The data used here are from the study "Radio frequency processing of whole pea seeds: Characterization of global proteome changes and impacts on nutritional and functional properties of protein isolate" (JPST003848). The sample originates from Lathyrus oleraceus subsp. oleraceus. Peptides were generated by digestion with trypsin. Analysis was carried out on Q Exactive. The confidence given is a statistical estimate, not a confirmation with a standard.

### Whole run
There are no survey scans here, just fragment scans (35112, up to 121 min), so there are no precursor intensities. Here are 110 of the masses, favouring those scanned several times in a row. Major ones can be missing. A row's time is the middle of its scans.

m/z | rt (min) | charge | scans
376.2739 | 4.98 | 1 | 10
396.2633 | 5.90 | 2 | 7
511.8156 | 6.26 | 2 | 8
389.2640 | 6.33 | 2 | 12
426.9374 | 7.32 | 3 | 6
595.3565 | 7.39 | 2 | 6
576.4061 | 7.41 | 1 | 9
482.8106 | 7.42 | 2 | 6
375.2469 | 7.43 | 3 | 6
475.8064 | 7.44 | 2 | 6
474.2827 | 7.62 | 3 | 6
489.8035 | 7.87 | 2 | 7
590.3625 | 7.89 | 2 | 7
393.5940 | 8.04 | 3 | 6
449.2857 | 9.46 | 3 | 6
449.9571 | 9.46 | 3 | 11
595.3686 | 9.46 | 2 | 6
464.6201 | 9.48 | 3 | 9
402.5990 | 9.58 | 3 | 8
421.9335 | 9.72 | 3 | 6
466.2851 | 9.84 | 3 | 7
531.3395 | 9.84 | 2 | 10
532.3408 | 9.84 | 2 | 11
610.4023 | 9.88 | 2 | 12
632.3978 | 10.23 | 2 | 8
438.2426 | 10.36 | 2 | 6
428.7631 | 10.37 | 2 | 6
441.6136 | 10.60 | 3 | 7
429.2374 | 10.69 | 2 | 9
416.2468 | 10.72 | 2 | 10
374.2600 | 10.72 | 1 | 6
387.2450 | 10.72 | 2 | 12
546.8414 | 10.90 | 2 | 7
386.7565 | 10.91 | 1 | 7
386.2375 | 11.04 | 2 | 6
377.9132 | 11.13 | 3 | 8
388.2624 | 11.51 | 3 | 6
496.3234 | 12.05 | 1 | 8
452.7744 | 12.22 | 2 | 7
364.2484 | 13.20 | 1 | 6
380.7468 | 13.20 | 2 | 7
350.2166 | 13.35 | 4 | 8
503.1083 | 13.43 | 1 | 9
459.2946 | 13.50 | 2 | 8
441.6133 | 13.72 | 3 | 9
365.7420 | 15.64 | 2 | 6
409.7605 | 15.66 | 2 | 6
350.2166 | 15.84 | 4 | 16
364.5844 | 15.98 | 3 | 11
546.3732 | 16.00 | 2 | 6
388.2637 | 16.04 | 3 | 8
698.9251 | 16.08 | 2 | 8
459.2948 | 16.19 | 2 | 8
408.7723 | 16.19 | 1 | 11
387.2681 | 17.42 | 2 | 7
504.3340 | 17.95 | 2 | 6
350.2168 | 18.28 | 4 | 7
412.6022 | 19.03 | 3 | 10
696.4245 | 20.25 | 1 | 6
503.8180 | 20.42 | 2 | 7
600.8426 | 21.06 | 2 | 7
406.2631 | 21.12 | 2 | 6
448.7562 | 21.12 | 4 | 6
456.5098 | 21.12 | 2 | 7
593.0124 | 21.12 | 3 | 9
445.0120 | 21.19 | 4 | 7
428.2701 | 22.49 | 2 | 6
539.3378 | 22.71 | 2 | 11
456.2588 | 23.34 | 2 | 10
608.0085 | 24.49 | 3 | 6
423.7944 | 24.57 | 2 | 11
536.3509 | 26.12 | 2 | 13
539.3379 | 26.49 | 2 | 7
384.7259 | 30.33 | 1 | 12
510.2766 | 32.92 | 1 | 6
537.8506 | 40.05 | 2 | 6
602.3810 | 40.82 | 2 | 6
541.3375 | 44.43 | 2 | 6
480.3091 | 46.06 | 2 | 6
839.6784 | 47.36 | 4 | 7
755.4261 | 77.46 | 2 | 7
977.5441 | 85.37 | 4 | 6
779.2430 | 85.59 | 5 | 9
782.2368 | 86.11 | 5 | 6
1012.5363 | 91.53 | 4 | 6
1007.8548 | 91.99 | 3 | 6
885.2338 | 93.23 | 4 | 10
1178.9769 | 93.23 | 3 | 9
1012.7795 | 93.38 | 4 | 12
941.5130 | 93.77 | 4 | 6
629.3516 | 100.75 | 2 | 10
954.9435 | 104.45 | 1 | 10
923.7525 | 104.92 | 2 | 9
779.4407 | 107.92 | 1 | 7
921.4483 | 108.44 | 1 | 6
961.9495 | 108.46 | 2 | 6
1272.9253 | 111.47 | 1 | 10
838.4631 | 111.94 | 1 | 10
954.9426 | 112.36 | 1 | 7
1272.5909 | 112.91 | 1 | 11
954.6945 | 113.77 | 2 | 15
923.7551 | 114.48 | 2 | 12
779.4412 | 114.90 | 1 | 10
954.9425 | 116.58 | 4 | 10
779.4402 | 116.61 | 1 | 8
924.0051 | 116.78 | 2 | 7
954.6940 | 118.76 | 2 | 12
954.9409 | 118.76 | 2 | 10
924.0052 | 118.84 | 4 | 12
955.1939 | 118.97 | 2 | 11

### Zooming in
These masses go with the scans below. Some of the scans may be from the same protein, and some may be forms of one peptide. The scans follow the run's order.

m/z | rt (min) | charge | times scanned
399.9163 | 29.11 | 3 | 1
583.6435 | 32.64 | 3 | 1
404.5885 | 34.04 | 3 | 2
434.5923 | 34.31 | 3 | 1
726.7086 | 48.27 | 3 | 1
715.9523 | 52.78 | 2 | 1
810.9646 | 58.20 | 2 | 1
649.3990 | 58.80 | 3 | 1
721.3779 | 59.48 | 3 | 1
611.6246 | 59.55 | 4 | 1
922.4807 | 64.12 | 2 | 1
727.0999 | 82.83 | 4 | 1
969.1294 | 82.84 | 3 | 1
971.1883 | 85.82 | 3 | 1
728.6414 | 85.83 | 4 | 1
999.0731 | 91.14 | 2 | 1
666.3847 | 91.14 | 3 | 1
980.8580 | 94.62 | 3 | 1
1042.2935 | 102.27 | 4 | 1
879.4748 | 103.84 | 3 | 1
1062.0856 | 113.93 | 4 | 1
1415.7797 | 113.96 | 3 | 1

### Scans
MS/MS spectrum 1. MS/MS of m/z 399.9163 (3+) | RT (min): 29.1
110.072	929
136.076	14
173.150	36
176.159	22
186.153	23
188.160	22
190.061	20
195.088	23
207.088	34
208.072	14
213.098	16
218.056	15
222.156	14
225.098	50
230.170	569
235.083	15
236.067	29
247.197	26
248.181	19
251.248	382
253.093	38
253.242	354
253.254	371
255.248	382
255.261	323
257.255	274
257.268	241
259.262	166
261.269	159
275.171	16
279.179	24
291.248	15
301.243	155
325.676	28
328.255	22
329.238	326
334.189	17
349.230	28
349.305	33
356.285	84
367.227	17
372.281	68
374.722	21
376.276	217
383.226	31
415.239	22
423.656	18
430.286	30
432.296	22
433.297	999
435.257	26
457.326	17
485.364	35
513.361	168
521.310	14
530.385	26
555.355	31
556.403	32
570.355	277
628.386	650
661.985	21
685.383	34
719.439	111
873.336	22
Assignment: (+229.16)-VALDHGK(+229.16)
Confidence: very high
Other contenders: none found
Fragment annotation:
ion	m/z
H immonium	110.072
int HG	195.088
int DH-CO	225.098
intact tag	230.170
int DH	253.093
a1	301.243
b1	329.238
y4-H2O 2+	334.189
a2	372.281
y1	376.276
b5 2+	383.226
y2	433.297
y6 2+	435.257
a3	485.364
b3	513.361
y3	570.355
b4	628.386
y4	685.383

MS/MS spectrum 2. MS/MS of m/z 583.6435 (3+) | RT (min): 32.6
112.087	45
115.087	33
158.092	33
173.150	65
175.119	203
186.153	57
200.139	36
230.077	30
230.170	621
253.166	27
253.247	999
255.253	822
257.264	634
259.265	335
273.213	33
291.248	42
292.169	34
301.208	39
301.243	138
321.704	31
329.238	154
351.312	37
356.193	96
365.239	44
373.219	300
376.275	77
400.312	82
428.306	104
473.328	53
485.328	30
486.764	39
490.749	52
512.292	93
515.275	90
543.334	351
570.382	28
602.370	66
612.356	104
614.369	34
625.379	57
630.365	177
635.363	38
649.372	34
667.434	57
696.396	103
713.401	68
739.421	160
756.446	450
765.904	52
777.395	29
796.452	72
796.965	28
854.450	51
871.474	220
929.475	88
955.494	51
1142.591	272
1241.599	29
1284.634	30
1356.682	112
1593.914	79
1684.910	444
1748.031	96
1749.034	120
Assignment: (+229.16)-VVDSM(+15.99)TDNLRPTR
Confidence: very high
Other contenders: none found
Fragment annotation:
ion	m/z
R-NH3 immonium	112.087
y1-NH3	158.092
y1	175.119
intact tag	230.170
a1	301.243
y5 2+	321.704
b1	329.238
y3-NH3	356.193
y3	373.219
a2	400.312
b2	428.306
y8 2+	486.764
y4-NH3	512.292
b3	543.334
a4	602.370
b4-H2O	612.356
y5-NH3	625.379
b4	630.365
b5-CH4SO	713.401
y6-NH3	739.421
y6	756.446
b5	777.395
y7-NH3	854.450
y7	871.474
b7-CH4SO	929.475
y8-NH3	955.494
y10-CH4SO	1142.591
y12-CH4SO	1356.682

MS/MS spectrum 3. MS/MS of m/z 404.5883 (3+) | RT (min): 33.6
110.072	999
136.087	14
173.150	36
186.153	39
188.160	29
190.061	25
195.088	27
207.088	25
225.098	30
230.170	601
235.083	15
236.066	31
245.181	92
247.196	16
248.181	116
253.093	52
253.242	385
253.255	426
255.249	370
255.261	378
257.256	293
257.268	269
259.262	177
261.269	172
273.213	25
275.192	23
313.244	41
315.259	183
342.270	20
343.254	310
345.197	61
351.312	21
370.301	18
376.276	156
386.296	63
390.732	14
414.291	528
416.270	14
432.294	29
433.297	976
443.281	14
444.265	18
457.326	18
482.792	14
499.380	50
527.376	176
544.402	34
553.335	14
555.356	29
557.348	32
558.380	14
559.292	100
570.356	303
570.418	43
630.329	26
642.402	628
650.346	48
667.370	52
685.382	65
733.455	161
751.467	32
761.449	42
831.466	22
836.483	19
Assignment: (+229.16)-IALDHGK(+229.16)
Confidence: very high
Other contenders: none found
Fragment annotation:
ion	m/z
H immonium	110.072
int HG	195.088
int DH-CO	225.098
intact tag	230.170
int DH	253.093
a1	315.259
b1	343.254
y1	376.276
a2	386.296
y5-H2O 2+	390.732
b2	414.291
y2-NH3	416.270
y2	433.297
a3	499.380
b3	527.376
y3-NH3	553.335
y3	570.356
b4	642.402
y4-H2O	667.370
y4	685.382
b5-H2O	761.449
b6	836.483

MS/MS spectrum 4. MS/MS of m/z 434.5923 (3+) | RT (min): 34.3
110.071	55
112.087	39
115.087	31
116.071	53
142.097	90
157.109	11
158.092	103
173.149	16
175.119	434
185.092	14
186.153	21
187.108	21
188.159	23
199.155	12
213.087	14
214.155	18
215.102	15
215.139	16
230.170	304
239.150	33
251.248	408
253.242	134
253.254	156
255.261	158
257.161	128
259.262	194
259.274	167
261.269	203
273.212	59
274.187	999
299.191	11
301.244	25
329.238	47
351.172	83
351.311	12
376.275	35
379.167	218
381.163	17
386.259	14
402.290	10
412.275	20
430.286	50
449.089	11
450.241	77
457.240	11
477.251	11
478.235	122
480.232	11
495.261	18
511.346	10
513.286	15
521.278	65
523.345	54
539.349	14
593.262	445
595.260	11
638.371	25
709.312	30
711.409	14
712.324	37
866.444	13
Assignment: (+229.16)-VTHPDFK(+229.16)
Confidence: high
Other contenders: none found
Fragment annotation:
ion	m/z
H immonium	110.071
intact tag	230.170
a1	301.244
b1	329.238
y1	376.275
a2	402.290
b2-H2O	412.275
b2	430.286
y2	523.345
a3	539.349
y3	638.371

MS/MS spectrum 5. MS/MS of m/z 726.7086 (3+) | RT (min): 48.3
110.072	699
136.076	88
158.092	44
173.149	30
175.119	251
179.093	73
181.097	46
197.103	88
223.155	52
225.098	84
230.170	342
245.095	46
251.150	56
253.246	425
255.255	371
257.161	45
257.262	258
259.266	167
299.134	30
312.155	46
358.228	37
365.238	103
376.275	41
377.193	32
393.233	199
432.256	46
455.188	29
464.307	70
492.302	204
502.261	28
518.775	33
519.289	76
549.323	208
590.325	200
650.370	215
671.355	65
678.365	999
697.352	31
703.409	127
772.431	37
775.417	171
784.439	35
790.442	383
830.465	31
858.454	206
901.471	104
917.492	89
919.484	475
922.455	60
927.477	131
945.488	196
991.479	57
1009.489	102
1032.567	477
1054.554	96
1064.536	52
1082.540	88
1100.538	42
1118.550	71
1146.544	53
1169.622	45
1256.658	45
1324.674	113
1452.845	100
Assignment: (+229.16)-YVGEPM(+15.99)SHLESIASSAVR
Confidence: very high
Other contenders: none found
Fragment annotation:
ion	m/z
H immonium	110.072
Y immonium	136.076
y1-NH3	158.092
y1	175.119
int SH-CO	197.103
int HL-CO	223.155
int SH	225.098
intact tag	230.170
int PM(+15.99)	245.095
int HL	251.150
y2-NH3	257.161
a1	365.238
b1	393.233
y4	432.256
a2	464.307
b2	492.302
y5-NH3	502.261
y5	519.289
b3	549.323
y6	590.325
a4	650.370
b4	678.365
y7	703.409
y8-H2O	772.431
b5	775.417
y8	790.442
b6-CH4SO	858.454
y9-H2O	901.471
y9	919.484
b6	922.455
b7-CH4SO	945.488
b7-H2O	991.479
b7	1009.489
y10	1032.567
b8-CH4SO	1082.540
a8	1118.550
b8	1146.544
y11	1169.622
y12	1256.658
b10-CH4SO	1324.674

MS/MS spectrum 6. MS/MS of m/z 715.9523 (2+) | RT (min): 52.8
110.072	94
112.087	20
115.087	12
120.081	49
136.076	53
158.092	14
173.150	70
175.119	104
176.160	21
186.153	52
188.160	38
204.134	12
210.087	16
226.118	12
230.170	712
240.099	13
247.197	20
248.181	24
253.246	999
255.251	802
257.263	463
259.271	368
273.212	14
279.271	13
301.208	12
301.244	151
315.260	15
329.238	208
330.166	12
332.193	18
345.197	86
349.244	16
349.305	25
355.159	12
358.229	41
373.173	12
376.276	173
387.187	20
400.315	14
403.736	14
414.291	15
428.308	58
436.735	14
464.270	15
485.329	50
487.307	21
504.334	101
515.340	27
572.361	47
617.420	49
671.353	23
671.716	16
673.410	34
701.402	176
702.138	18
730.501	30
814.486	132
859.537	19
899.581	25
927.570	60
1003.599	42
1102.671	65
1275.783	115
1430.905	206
Assignment: (+229.16)-VVGSELIQK(+229.16)
Confidence: very high
Other contenders: none found
Fragment annotation:
ion	m/z
intact tag	230.170
a1	301.244
b1	329.238
int SEL	330.166
int VGSE	373.173
y1	376.276
int GSEL	387.187
a2	400.315
b2	428.308
b3	485.329
y2-NH3	487.307
y2	504.334
b4	572.361
y3	617.420
a5	673.410
b5	701.402
y4	730.501
b6	814.486
y5	859.537
a7	899.581
b7	927.570
y7	1003.599
y8	1102.671
p	1430.905

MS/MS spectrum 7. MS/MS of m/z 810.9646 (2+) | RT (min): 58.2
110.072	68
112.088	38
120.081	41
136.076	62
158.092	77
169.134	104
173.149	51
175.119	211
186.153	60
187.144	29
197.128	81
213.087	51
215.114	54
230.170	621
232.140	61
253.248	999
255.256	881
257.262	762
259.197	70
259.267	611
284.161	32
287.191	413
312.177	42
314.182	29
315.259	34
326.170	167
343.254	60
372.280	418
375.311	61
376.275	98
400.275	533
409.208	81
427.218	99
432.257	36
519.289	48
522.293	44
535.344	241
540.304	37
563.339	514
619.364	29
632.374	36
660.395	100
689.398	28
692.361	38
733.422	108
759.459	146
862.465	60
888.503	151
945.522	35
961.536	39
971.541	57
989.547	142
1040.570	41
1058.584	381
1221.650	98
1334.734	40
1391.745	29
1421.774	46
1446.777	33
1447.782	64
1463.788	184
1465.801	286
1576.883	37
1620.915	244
Assignment: (+229.16)-GLYPVETISTVGR
Confidence: very high
Other contenders: none found
Fragment annotation:
ion	m/z
R-NH3 immonium	112.088
Y immonium	136.076
y1-NH3	158.092
int PV-CO	169.134
y1	175.119
int PV	197.128
y2-NH3	215.114
intact tag	230.170
y2	232.140
a1	259.197
b1	287.191
y3-NH3	314.182
int PVE	326.170
a2	372.280
b2	400.275
int PVET	427.218
y4	432.257
y5	519.289
a3	535.344
int PVETI	540.304
b3	563.339
y6	632.374
b4	660.395
y7	733.422
b5	759.459
y8	862.465
b6	888.503
y9	961.536
b7-H2O	971.541
b7	989.547
y10-H2O	1040.570
y10	1058.584
y11	1221.650
y12	1334.734
p	1620.915

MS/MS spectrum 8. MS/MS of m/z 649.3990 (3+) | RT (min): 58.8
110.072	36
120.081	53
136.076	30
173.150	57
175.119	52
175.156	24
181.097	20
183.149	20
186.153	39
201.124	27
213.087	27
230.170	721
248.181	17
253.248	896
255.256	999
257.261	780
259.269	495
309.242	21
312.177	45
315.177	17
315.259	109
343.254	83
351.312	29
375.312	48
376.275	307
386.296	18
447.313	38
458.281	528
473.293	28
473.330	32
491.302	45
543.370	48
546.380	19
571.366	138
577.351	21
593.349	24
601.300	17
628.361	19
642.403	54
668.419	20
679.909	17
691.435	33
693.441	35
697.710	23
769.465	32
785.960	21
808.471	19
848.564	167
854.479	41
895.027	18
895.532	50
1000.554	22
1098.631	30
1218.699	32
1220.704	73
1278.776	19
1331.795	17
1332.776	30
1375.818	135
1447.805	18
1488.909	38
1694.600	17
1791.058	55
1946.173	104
Assignment: (+229.16)-IDLPTLTDK(+229.16)DK(+229.16)
Confidence: very high
Other contenders: none found
Fragment annotation:
ion	m/z
intact tag	230.170
a1	315.259
b1	343.254
y1	376.275
b2	458.281
y2-H2O	473.293
y2	491.302
a3	543.370
b3	571.366
b4	668.419
b5	769.465
b10 2+	785.960
y3	848.564
b8	1098.631
y7	1278.776
y8	1375.818
y9	1488.909
p	1946.173

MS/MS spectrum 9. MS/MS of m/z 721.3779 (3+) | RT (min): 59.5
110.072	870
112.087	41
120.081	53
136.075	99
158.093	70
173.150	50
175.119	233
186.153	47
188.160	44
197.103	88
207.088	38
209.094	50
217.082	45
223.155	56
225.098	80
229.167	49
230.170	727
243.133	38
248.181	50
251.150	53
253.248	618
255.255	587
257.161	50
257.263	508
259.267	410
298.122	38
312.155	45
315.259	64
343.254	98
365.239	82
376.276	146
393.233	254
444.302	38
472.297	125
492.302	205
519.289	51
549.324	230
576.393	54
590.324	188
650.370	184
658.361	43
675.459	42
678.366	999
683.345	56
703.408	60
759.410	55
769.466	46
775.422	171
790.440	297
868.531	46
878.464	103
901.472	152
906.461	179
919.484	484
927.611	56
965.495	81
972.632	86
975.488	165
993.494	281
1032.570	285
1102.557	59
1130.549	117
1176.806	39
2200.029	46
Relative to scan 5, the neutral mass is about 15.99 Da lighter. Recurring here: scan 5's b5, y1, y5, y6, y7, y8, y9 and y10. Moved by the same mass: that scan's b6 to 906.461, b7 to 993.494, b8 to 1130.549.
Assignment: (+229.16)-YVGEPMSHLESIASSAVR
Confidence: very high
Other contenders: none found
Fragment annotation:
ion	m/z
H immonium	110.072
R-NH3 immonium	112.087
Y immonium	136.075
y1-NH3	158.093
y1	175.119
int SH-CO	197.103
int SH-H2O	207.088
int ES	217.082
int HL-CO	223.155
int SH	225.098
intact tag	230.170
int LE	243.133
int HL	251.150
y2-NH3	257.161
a1	365.239
b1	393.233
b2	492.302
y5	519.289
b3	549.324
y6	590.324
a4	650.370
b4	678.366
y7	703.408
b5	775.422
y8	790.440
a6	878.464
y9-H2O	901.472
b6	906.461
y9	919.484
a7	965.495
b7-H2O	975.488
b7	993.494
y10	1032.570
a8	1102.557
b8	1130.549

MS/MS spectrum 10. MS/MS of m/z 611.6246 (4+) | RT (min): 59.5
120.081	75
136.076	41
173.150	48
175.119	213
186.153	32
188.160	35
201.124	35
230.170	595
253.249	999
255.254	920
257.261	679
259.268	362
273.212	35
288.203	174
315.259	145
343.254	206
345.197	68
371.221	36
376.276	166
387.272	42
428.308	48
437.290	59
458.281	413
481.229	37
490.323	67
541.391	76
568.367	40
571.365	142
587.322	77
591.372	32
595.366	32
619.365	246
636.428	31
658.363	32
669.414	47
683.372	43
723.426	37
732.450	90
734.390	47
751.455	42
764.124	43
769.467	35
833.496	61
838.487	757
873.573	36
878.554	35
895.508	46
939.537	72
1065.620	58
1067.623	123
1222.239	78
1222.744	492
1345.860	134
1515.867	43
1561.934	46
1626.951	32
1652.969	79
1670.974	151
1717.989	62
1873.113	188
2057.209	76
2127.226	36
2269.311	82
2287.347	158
Against scan 8, this peptide measures about 497.29 Da heavier. Recurring here: that scan's b1, b2, b3 and b5. Moved by the same mass: scan 8's y1 to 873.573 (y5 here), y3 to 1345.860 (y7 here), y8 to 1873.113 (y12 here).
Assignment: (+229.16)-IDLPTLTDK(+229.16)DK(+229.16)EVIR
Confidence: very high
Other contenders: none found
Fragment annotation:
ion	m/z
y1	175.119
intact tag	230.170
y2	288.203
a1	315.259
b1	343.254
y3	387.272
y5 2+	437.290
b2	458.281
b3	571.365
b5-H2O	751.455
b5	769.467
y5	873.573
p 2+	1222.239
y7	1345.860
y9	1561.934
y12	1873.113
b12	2057.209

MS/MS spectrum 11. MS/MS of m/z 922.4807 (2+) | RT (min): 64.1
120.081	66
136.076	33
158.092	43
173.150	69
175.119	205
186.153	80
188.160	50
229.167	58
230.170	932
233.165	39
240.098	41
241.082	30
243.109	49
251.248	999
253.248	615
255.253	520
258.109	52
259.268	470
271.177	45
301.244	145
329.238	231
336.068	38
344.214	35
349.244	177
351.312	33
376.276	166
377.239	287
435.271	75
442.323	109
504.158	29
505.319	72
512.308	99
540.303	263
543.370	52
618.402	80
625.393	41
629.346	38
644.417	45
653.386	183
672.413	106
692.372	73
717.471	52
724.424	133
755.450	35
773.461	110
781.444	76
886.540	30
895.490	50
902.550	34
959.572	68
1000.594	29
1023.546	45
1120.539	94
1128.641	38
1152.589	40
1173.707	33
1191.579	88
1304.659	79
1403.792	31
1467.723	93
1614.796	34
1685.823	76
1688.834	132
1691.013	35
Assignment: (+229.16)-FYLAGNQEQEFLR
Confidence: moderate
Other contenders: none found
Fragment annotation:
ion	m/z
F immonium	120.081
Y immonium	136.076
y1-NH3	158.092
y1	175.119
intact tag	230.170
int AGN	243.109
y2-NH3	271.177
a1	349.244
b1	377.239
y3	435.271
a2	512.308
b2	540.303
a3	625.393
b3	653.386
y5	692.372
b4	724.424
b5	781.444
b6	895.490
b7	1023.546
y9	1120.539
b8	1152.589
y10	1191.579
y11	1304.659
y12	1467.723

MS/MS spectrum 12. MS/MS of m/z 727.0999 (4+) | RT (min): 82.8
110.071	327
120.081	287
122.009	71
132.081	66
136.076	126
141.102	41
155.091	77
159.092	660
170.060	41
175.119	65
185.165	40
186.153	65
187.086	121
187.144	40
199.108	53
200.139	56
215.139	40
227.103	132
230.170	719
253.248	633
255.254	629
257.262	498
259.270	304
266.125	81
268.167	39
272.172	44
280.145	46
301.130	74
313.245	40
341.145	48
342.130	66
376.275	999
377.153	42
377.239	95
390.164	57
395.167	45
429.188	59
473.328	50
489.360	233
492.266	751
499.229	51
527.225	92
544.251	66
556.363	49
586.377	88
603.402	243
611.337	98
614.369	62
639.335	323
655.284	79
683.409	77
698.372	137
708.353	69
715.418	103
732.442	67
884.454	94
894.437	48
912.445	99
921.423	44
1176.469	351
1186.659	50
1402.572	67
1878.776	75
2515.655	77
Assignment: [+229.1629]-FDFSWC[+45.9877]DPEYHQETLENLK[+229.1629]
Confidence: high
Other contenders: none found
Fragment annotation:
ion	m/z
H immonium	110.071
F immonium	120.081
Y immonium	136.076
W immonium	159.092
int TL-CO	187.144
int PE-CO	199.108
int TL	215.139
int PE	227.103
intact tag	230.170
int HQ	266.125
int YH	301.130
int DPE	342.130
y1	376.275
int HQE-H2O	377.153
b1	377.239
int PEY	390.164
int HQE	395.167
int YHQ	429.188
y2	489.360
b2	492.266
int PEYH	527.225
y3-NH3	586.377
y3	603.402
a3	611.337
b3	639.335
int PEYHQ	655.284
b4-H2O	708.353
y4-NH3	715.418
y4	732.442
a5	884.454
b5-H2O	894.437
b5	912.445
b7	1176.469
y8-NH3	1186.659
b9	1402.572

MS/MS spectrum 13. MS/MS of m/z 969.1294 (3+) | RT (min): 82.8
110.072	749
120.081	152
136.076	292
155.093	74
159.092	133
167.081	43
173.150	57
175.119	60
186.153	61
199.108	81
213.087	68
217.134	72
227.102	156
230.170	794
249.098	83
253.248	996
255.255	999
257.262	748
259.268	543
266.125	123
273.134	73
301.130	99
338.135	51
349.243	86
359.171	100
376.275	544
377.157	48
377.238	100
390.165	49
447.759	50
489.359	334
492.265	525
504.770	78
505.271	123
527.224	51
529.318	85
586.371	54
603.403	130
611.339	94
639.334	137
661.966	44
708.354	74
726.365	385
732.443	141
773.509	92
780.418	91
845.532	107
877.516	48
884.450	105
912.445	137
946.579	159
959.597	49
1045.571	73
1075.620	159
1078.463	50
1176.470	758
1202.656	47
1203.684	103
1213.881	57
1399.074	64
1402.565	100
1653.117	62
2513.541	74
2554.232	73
The same neutral mass as scan 12, in a different charge state and at about the same time. The peaks in common include that scan's b3, b5, b7, b9, y1, y2, y3 and y4.
Assignment: [+229.1629]-FDFSWC[+45.9877]DPEYHQETLENLK[+229.1629]
Confidence: high
Other contenders: none found
Fragment annotation:
ion	m/z
H immonium	110.072
F immonium	120.081
Y immonium	136.076
W immonium	159.092
int PE-CO	199.108
int DP	213.087
int PE	227.102
intact tag	230.170
int HQ	266.125
int YH-CO	273.134
int YH	301.130
a1	349.243
y1	376.275
b1	377.238
int PEY	390.165
y2	489.359
b2	492.265
int PEYH	527.224
y3-NH3	586.371
y3	603.403
a3	611.339
b3	639.334
b4-H2O	708.354
b4	726.365
y4	732.443
y5	845.532
a5	884.450
b5	912.445
y6	946.579
y7	1075.620
b15-H2O 2+	1078.463
b7	1176.470
y8	1203.684
b9	1402.565

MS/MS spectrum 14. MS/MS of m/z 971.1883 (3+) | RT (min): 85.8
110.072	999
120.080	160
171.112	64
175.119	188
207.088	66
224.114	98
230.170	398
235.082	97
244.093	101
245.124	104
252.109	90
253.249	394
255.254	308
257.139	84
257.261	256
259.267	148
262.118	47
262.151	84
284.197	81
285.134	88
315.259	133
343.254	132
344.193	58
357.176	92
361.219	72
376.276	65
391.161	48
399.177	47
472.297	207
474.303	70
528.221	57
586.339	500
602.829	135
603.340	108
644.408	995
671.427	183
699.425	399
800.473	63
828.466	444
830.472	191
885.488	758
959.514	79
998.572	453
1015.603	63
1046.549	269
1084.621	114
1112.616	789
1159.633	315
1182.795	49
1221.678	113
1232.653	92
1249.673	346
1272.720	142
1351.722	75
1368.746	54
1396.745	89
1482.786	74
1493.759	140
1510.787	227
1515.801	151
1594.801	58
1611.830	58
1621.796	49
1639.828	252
Assignment: (+229.16)-IENIEGLNHFNEILSEADGIIVSR
Confidence: very high
Other contenders: none found
Fragment annotation:
ion	m/z
H immonium	110.072
F immonium	120.080
int GL	171.112
y1	175.119
int NH-CO	224.114
intact tag	230.170
int EN	244.093
y2-NH3	245.124
int NH	252.109
int HF-CO	257.139
int FN	262.118
y2	262.151
int GII	284.197
int HF	285.134
a1	315.259
b1	343.254
y3-NH3	344.193
int ENI	357.176
y3	361.219
int FNE	391.161
int NHF	399.177
b2	472.297
y4	474.303
int HFNE	528.221
b3	586.339
y6	644.408
a4	671.427
b4	699.425
a5	800.473
b5	828.466
y8	830.472
b6	885.488
y9	959.514
b7	998.572
y10	1046.549
a8	1084.621
b8	1112.616
y11	1159.633
a9	1221.678
b9-NH3	1232.653
b9	1249.673
y12	1272.720
a10	1368.746
b10	1396.745
a11	1482.786
b11-NH3	1493.759
b11	1510.787
y14	1515.801
a12	1611.830
b12	1639.828

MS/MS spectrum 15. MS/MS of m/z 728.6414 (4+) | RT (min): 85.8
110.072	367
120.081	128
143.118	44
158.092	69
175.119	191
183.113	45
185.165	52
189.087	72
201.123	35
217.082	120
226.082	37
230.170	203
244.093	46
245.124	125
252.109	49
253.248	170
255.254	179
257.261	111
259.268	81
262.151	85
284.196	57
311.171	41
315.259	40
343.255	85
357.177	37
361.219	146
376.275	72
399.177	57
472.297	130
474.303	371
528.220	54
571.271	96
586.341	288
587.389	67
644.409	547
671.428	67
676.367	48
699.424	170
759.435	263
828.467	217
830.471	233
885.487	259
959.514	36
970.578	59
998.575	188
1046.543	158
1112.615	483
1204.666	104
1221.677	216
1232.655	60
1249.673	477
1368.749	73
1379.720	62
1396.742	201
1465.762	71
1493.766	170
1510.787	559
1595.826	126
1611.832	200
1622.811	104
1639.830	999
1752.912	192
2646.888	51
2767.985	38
The same neutral mass as scan 14, in a different charge state and at about the same time. The peaks in common include scan 14's y1, y2, y3, y4, y6, y8, y9 and y10.
Assignment: (+229.16)-IENIEGLNHFNEILSEADGIIVSR
Confidence: very high
Other contenders: none found
Fragment annotation:
ion	m/z
H immonium	110.072
F immonium	120.081
y1-NH3	158.092
y1	175.119
int LS-H2O	183.113
int SE-CO	189.087
int LS	201.123
int SE	217.082
int EN-H2O	226.082
intact tag	230.170
int EN	244.093
y2-NH3	245.124
int NH	252.109
y2	262.151
int GII	284.196
a1	315.259
b1	343.255
int ENI	357.177
y3	361.219
int NHF	399.177
b2	472.297
y4	474.303
int HFNE	528.220
b3	586.341
y5	587.389
y6	644.409
a4	671.428
b4	699.424
y7	759.435
b5	828.467
y8	830.471
b6	885.487
y9	959.514
a7	970.578
b7	998.575
y10	1046.543
b8	1112.615
a9	1221.677
b9-NH3	1232.655
b9	1249.673
a10	1368.749
b10-NH3	1379.720
b10	1396.742
b11-NH3	1493.766
b11	1510.787
a12	1611.832
b12-NH3	1622.811
b12	1639.830
b13	1752.912

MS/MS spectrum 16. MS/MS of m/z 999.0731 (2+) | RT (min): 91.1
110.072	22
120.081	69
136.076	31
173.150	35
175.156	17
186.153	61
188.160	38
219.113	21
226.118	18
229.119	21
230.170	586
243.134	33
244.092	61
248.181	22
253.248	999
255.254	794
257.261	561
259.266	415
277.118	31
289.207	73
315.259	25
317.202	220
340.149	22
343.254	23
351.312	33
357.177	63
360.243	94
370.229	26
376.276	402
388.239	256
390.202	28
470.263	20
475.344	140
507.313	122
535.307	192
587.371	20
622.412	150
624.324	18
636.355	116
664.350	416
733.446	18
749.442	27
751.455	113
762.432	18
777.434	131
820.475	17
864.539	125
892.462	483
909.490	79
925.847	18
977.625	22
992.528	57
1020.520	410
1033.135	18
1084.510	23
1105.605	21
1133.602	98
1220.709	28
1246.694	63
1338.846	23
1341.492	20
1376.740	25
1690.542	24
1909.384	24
Assignment: (+229.16)-SAFELDQIIEFVK(+229.16)
Confidence: very high
Other contenders: none found
Fragment annotation:
ion	m/z
F immonium	120.081
int AF	219.113
int LD	229.119
intact tag	230.170
int EL	243.134
int DQ	244.092
int FE	277.118
a1	289.207
b1	317.202
int LDQ	357.177
a2	360.243
b2-H2O	370.229
y1	376.276
b2	388.239
int FEL	390.202
int LDQI	470.263
y2	475.344
a3	507.313
b3	535.307
y3	622.412
a4	636.355
b4	664.350
y4-H2O	733.446
a5	749.442
y4	751.455
b5	777.434
y5	864.539
b6	892.462
y6	977.625
a7	992.528
b7	1020.520
a8	1105.605
b8	1133.602
y8	1220.709
b9	1246.694

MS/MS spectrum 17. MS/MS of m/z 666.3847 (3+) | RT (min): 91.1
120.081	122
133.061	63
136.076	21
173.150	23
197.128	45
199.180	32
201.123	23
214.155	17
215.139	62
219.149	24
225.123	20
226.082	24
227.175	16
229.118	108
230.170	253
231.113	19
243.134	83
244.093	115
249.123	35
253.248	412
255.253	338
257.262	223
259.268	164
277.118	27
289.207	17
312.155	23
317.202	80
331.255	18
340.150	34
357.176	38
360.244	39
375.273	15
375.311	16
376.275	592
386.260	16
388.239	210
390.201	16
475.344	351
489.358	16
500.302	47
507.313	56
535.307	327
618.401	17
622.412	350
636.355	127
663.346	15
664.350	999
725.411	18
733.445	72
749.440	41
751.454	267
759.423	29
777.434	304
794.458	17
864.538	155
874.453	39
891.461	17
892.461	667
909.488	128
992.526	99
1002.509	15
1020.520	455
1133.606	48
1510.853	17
Same neutral mass as scan 16, at another charge and at about the same time. The peaks in common include scan 16's b6, b7, b8, y1, y2, y3, y4 and y5.
Assignment: (+229.16)-SAFELDQIIEFVK(+229.16)
Confidence: very high
Other contenders: none found
Fragment annotation:
ion	m/z
F immonium	120.081
int II-CO	199.180
int LD-CO	201.123
int EL-CO	215.139
int EL-H2O	225.123
int II	227.175
int LD	229.118
intact tag	230.170
int EL	243.134
int DQ	244.093
int FE-CO	249.123
int FE	277.118
a1	289.207
b1	317.202
int LDQ	357.176
a2	360.244
y1	376.275
b2	388.239
int FEL	390.201
y2	475.344
a3	507.313
b3	535.307
y3	622.412
a4	636.355
b4	664.350
y4-H2O	733.445
a5	749.440
y4	751.454
b5-H2O	759.423
b5	777.434
y5	864.538
b6-H2O	874.453
b6	892.461
a7	992.526
b7-H2O	1002.509
b7	1020.520
b8	1133.606

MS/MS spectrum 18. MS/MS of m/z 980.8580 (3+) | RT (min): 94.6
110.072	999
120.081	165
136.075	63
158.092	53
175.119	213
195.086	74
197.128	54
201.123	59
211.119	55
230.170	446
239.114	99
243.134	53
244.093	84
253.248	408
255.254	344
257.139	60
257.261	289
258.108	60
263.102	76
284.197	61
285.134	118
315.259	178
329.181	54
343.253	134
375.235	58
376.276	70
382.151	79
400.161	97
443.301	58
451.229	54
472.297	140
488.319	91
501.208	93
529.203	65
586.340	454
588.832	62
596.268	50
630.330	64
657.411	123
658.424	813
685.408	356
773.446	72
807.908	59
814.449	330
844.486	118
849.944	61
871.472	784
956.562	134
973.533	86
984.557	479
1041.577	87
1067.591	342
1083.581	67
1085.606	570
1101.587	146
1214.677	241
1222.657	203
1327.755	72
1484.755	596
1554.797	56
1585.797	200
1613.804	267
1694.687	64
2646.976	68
Assignment: (+229.16)-IENVEGLTHFDEILQEADGIILSR
Confidence: very high
Other contenders: none found
Fragment annotation:
ion	m/z
H immonium	110.072
F immonium	120.081
y1-NH3	158.092
y1	175.119
int LS	201.123
int TH-CO	211.119
intact tag	230.170
int TH	239.114
int EI	243.134
int EN	244.093
int HF-CO	257.139
int QE	258.108
int FD	263.102
int GII	284.197
int HF	285.134
a1	315.259
b1	343.253
y3	375.235
int HFD	400.161
b2	472.297
y4	488.319
int THFD	501.208
int HFDE	529.203
b3	586.340
a4	657.411
y6	658.424
b4	685.408
y7	773.446
b5	814.449
y8	844.486
b6	871.472
a7	956.562
y9	973.533
b7	984.557
b8-H2O	1067.591
y10-H2O	1083.581
b8	1085.606
y10	1101.587
y11	1214.677
b9	1222.657
y12	1327.755
b11	1484.755
y14-NH3	1554.797
a12	1585.797
b12	1613.804

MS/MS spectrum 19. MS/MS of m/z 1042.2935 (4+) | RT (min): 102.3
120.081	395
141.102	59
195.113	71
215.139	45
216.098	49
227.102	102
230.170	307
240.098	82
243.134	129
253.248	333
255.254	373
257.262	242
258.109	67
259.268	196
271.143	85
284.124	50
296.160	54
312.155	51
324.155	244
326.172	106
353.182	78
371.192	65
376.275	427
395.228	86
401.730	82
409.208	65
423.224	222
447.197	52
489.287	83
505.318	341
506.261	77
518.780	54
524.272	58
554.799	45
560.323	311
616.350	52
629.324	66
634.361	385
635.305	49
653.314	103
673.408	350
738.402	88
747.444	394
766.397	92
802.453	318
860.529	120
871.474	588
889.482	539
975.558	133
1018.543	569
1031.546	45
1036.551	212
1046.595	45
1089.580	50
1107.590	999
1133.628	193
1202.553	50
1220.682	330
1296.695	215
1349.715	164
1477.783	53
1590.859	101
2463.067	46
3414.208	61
Assignment: (+229.16)-TASAIESFALEQLETNVAPPEVTELYSADILEEK(+229.16)
Confidence: high
Other contenders: none found
Fragment annotation:
ion	m/z
F immonium	120.081
int PP	195.113
int IE-CO	215.139
int TN	216.098
int PE	227.102
intact tag	230.170
int EQ-H2O	240.098
int IE	243.134
int EQ	258.109
int PPE	324.155
int PEV	326.172
int LEQ-H2O	353.182
int LEQ	371.192
y1	376.275
int PPEV	423.224
b3	489.287
y2	505.318
int PPEVT	524.272
b4	560.323
y3-H2O	616.350
y3	634.361
int PPEVTE	653.314
b5	673.408
y4	747.444
b6	802.453
y5	860.529
b7-H2O	871.474
b7	889.482
y6	975.558
b8-H2O	1018.543
y16 2+	1031.546
b8	1036.551
y7	1046.595
b9-H2O	1089.580
b9	1107.590
y8	1133.628
b10	1220.682
y9	1296.695
b11	1349.715
b12	1477.783
b13	1590.859

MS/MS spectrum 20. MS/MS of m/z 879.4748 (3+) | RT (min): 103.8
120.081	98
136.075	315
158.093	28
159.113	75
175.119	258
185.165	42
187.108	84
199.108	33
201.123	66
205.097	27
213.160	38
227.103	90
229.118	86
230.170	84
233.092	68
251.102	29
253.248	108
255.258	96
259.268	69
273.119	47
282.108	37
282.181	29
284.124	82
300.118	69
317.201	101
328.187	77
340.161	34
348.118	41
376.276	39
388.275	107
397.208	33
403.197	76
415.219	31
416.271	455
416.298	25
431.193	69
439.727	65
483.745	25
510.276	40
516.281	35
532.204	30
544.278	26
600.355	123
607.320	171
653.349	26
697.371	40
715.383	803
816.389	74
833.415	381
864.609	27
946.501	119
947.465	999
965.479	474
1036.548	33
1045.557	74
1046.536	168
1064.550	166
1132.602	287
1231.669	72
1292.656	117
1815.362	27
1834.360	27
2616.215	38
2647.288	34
Assignment: (+229.16)-SVPSDYSVLDLVSVLPEGFLDR
Confidence: very high
Other contenders: none found
Fragment annotation:
ion	m/z
F immonium	120.081
Y immonium	136.075
y1-NH3	158.093
int SV-CO	159.113
y1	175.119
int VL-CO	185.165
int SV	187.108
int PE-CO	199.108
int LD-CO	201.123
int GF	205.097
int VL	213.160
int PE	227.103
int LD	229.118
intact tag	230.170
int YS-H2O	233.092
int YS	251.102
y2-NH3	273.119
int PSD-H2O	282.108
int PEG	284.124
int PSD	300.118
b1	317.201
int VLD	328.187
a2	388.275
int LPEG	397.208
int SVLD	415.219
b2	416.271
int PEGF	431.193
int PEGFL	544.278
b4	600.355
y5	607.320
b5-H2O	697.371
b5	715.383
y7-NH3	816.389
y7	833.415
y8	946.501
b7-H2O	947.465
b7	965.479
a8	1036.548
b8-H2O	1046.536
b8	1064.550
y10	1132.602
y11	1231.669
b10	1292.656

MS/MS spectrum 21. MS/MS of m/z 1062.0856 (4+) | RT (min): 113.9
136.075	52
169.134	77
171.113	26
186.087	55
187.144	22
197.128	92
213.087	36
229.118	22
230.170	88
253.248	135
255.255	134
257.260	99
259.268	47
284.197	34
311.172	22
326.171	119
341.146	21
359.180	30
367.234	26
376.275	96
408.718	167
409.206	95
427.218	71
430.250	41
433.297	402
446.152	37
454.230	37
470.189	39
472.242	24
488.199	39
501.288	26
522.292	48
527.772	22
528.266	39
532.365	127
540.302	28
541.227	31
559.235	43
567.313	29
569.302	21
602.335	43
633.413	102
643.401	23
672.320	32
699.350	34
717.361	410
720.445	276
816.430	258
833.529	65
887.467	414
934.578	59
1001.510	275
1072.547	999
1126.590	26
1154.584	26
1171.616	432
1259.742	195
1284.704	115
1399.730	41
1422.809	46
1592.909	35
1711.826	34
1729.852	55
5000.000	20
Assignment: (+229.16)-AEATDVANAVLDGSDAILLGAETLIGLYPVETISTVGK(+229.16)
Confidence: very high
Other contenders: none found
Fragment annotation:
ion	m/z
Y immonium	136.075
int PV-CO	169.134
int VA	171.113
int AN	186.087
int PV	197.128
int LD	229.118
intact tag	230.170
int AVL	284.197
int PVE	326.171
y1	376.275
int PVET	427.218
b2	430.250
y2	433.297
b3	501.288
y3	532.365
int PVETI	540.302
b4	602.335
y4	633.413
b5-H2O	699.350
b5	717.361
y5	720.445
b6	816.430
y6	833.529
b7	887.467
y7	934.578
b8	1001.510
b9	1072.547
b10-NH3	1154.584
b10	1171.616
y10	1259.742
b11	1284.704
b12	1399.730
y11	1422.809
y13	1592.909
b16-H2O	1711.826
b16	1729.852

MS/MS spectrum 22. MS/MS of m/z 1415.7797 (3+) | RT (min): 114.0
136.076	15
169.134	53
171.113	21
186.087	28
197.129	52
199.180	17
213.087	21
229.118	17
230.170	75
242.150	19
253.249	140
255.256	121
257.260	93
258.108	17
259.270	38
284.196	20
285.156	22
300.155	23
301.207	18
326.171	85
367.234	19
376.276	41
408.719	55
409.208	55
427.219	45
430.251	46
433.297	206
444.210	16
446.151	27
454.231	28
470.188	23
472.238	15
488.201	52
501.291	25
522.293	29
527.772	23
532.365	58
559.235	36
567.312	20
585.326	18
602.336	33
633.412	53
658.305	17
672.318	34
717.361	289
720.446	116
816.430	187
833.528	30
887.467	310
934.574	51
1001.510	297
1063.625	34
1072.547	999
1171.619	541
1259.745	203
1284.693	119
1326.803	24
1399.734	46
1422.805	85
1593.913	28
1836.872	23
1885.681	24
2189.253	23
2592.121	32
Same neutral mass as scan 21, at another charge and at about the same time. Recurring here: that scan's y2, y3, y4, y5, y6, y7, y10 and y11.
Assignment: (+229.16)-AEATDVANAVLDGSDAILLGAETLIGLYPVETISTVGK(+229.16)
Confidence: very high
Other contenders: none found
Fragment annotation:
ion	m/z
Y immonium	136.076
int PV-CO	169.134
int VA	171.113
int AN	186.087
int PV	197.129
int LD	229.118
intact tag	230.170
int LGA	242.150
int GAE	258.108
int AVL	284.196
int VAN	285.156
int DAI	300.155
b1	301.207
int PVE	326.171
y1	376.276
int PVET	427.219
b2	430.251
y2	433.297
b3	501.291
y3	532.365
b4	602.336
y4	633.412
b5	717.361
y5	720.446
b6	816.430
y6	833.528
b7	887.467
y7	934.574
b8	1001.510
y8	1063.625
b9	1072.547
b10	1171.619
y10	1259.745
b11	1284.693
b12	1399.734
y11	1422.805

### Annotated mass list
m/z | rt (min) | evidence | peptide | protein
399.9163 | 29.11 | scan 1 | (+229.16)-VALDHGK(+229.16) | Pyruvate kinase (A0A9D4W506)
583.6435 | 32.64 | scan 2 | (+229.16)-VVDSM(+15.99)TDNLRPTR | Pyruvate kinase (A0A9D4W506)
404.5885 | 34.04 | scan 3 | (+229.16)-IALDHGK(+229.16) | Pyruvate kinase (A0A9D5A6L6)
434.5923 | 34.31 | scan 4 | (+229.16)-VTHPDFK(+229.16) | 26S proteasome regulatory subunit 4 A (A0A9D5AVR9)
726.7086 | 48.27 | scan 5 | (+229.16)-YVGEPM(+15.99)SHLESIASSAVR | Pyruvate kinase (A0A9D5A6L6)
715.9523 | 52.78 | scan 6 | (+229.16)-VVGSELIQK(+229.16) | 26S proteasome regulatory subunit 4 A (A0A9D5AVR9)
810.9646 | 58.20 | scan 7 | (+229.16)-GLYPVETISTVGR | Pyruvate kinase (A0A9D4W506)
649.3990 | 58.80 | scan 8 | (+229.16)-IDLPTLTDK(+229.16)DK(+229.16) | Pyruvate kinase (A0A9D5A6L6)
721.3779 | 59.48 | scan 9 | (+229.16)-YVGEPMSHLESIASSAVR | Pyruvate kinase (A0A9D5A6L6)
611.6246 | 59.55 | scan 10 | (+229.16)-IDLPTLTDK(+229.16)DK(+229.16)EVIR | Pyruvate kinase (A0A9D5A6L6)
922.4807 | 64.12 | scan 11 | (+229.16)-FYLAGNQEQEFLR (uncertain) | -
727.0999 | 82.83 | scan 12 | [+229.1629]-FDFSWC[+45.9877]DPEYHQETLENLK[+229.1629] | Pyruvate kinase (A0A9D4W506)
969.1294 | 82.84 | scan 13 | [+229.1629]-FDFSWC[+45.9877]DPEYHQETLENLK[+229.1629] | Pyruvate kinase (A0A9D4W506)
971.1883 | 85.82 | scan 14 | (+229.16)-IENIEGLNHFNEILSEADGIIVSR | Pyruvate kinase (A0A9D5A6L6)
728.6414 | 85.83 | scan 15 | (+229.16)-IENIEGLNHFNEILSEADGIIVSR | Pyruvate kinase (A0A9D5A6L6)
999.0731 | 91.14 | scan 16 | (+229.16)-SAFELDQIIEFVK(+229.16) | protein disulfide-isomerase (A0A9D4Y8K6)
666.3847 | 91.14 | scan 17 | (+229.16)-SAFELDQIIEFVK(+229.16) | protein disulfide-isomerase (A0A9D4Y8K6)
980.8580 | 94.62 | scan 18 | (+229.16)-IENVEGLTHFDEILQEADGIILSR | Pyruvate kinase (A0A9D4W506)
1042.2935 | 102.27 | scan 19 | (+229.16)-TASAIESFALEQLETNVAPPEVTELYSADILEEK(+229.16) | protein disulfide-isomerase (A0A9D4Y8K6)
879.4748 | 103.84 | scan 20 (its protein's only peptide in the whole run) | (+229.16)-SVPSDYSVLDLVSVLPEGFLDR | Glycosyltransferase (A0A9D4Y574) (rests on one peptide)
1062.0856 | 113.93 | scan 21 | (+229.16)-AEATDVANAVLDGSDAILLGAETLIGLYPVETISTVGK(+229.16) | Pyruvate kinase (A0A9D5A6L6)
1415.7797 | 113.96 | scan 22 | (+229.16)-AEATDVANAVLDGSDAILLGAETLIGLYPVETISTVGK(+229.16) | Pyruvate kinase (A0A9D5A6L6)

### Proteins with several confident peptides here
- Scans 1, 2, 7, 12, 13 and 18: 5 peptides of Pyruvate kinase (KIW84_062138, A0A9D4W506). These scans cover residues 59-77, 257-280, 315-327, 353-365 and 491-497 of its 527 residues.
- Scans 3, 5, 8, 9, 10, 14, 15, 21 and 22: 6 peptides of Pyruvate kinase (KIW84_064783, A0A9D5A6L6). These scans cover residues 199-213, 256-279, 327-364, 385-402 and 490-496 of its 526 residues.
- Scans 4 and 6: 2 peptides of 26S proteasome regulatory subunit 4 A (KIW84_031837, A0A9D5AVR9). These scans cover residues 256-264 and 420-426 of its 446 residues.
- Scans 16, 17 and 19: 2 peptides of protein disulfide-isomerase (KIW84_020884, A0A9D4Y8K6). These scans cover residues 253-286 and 370-382 of its 435 residues.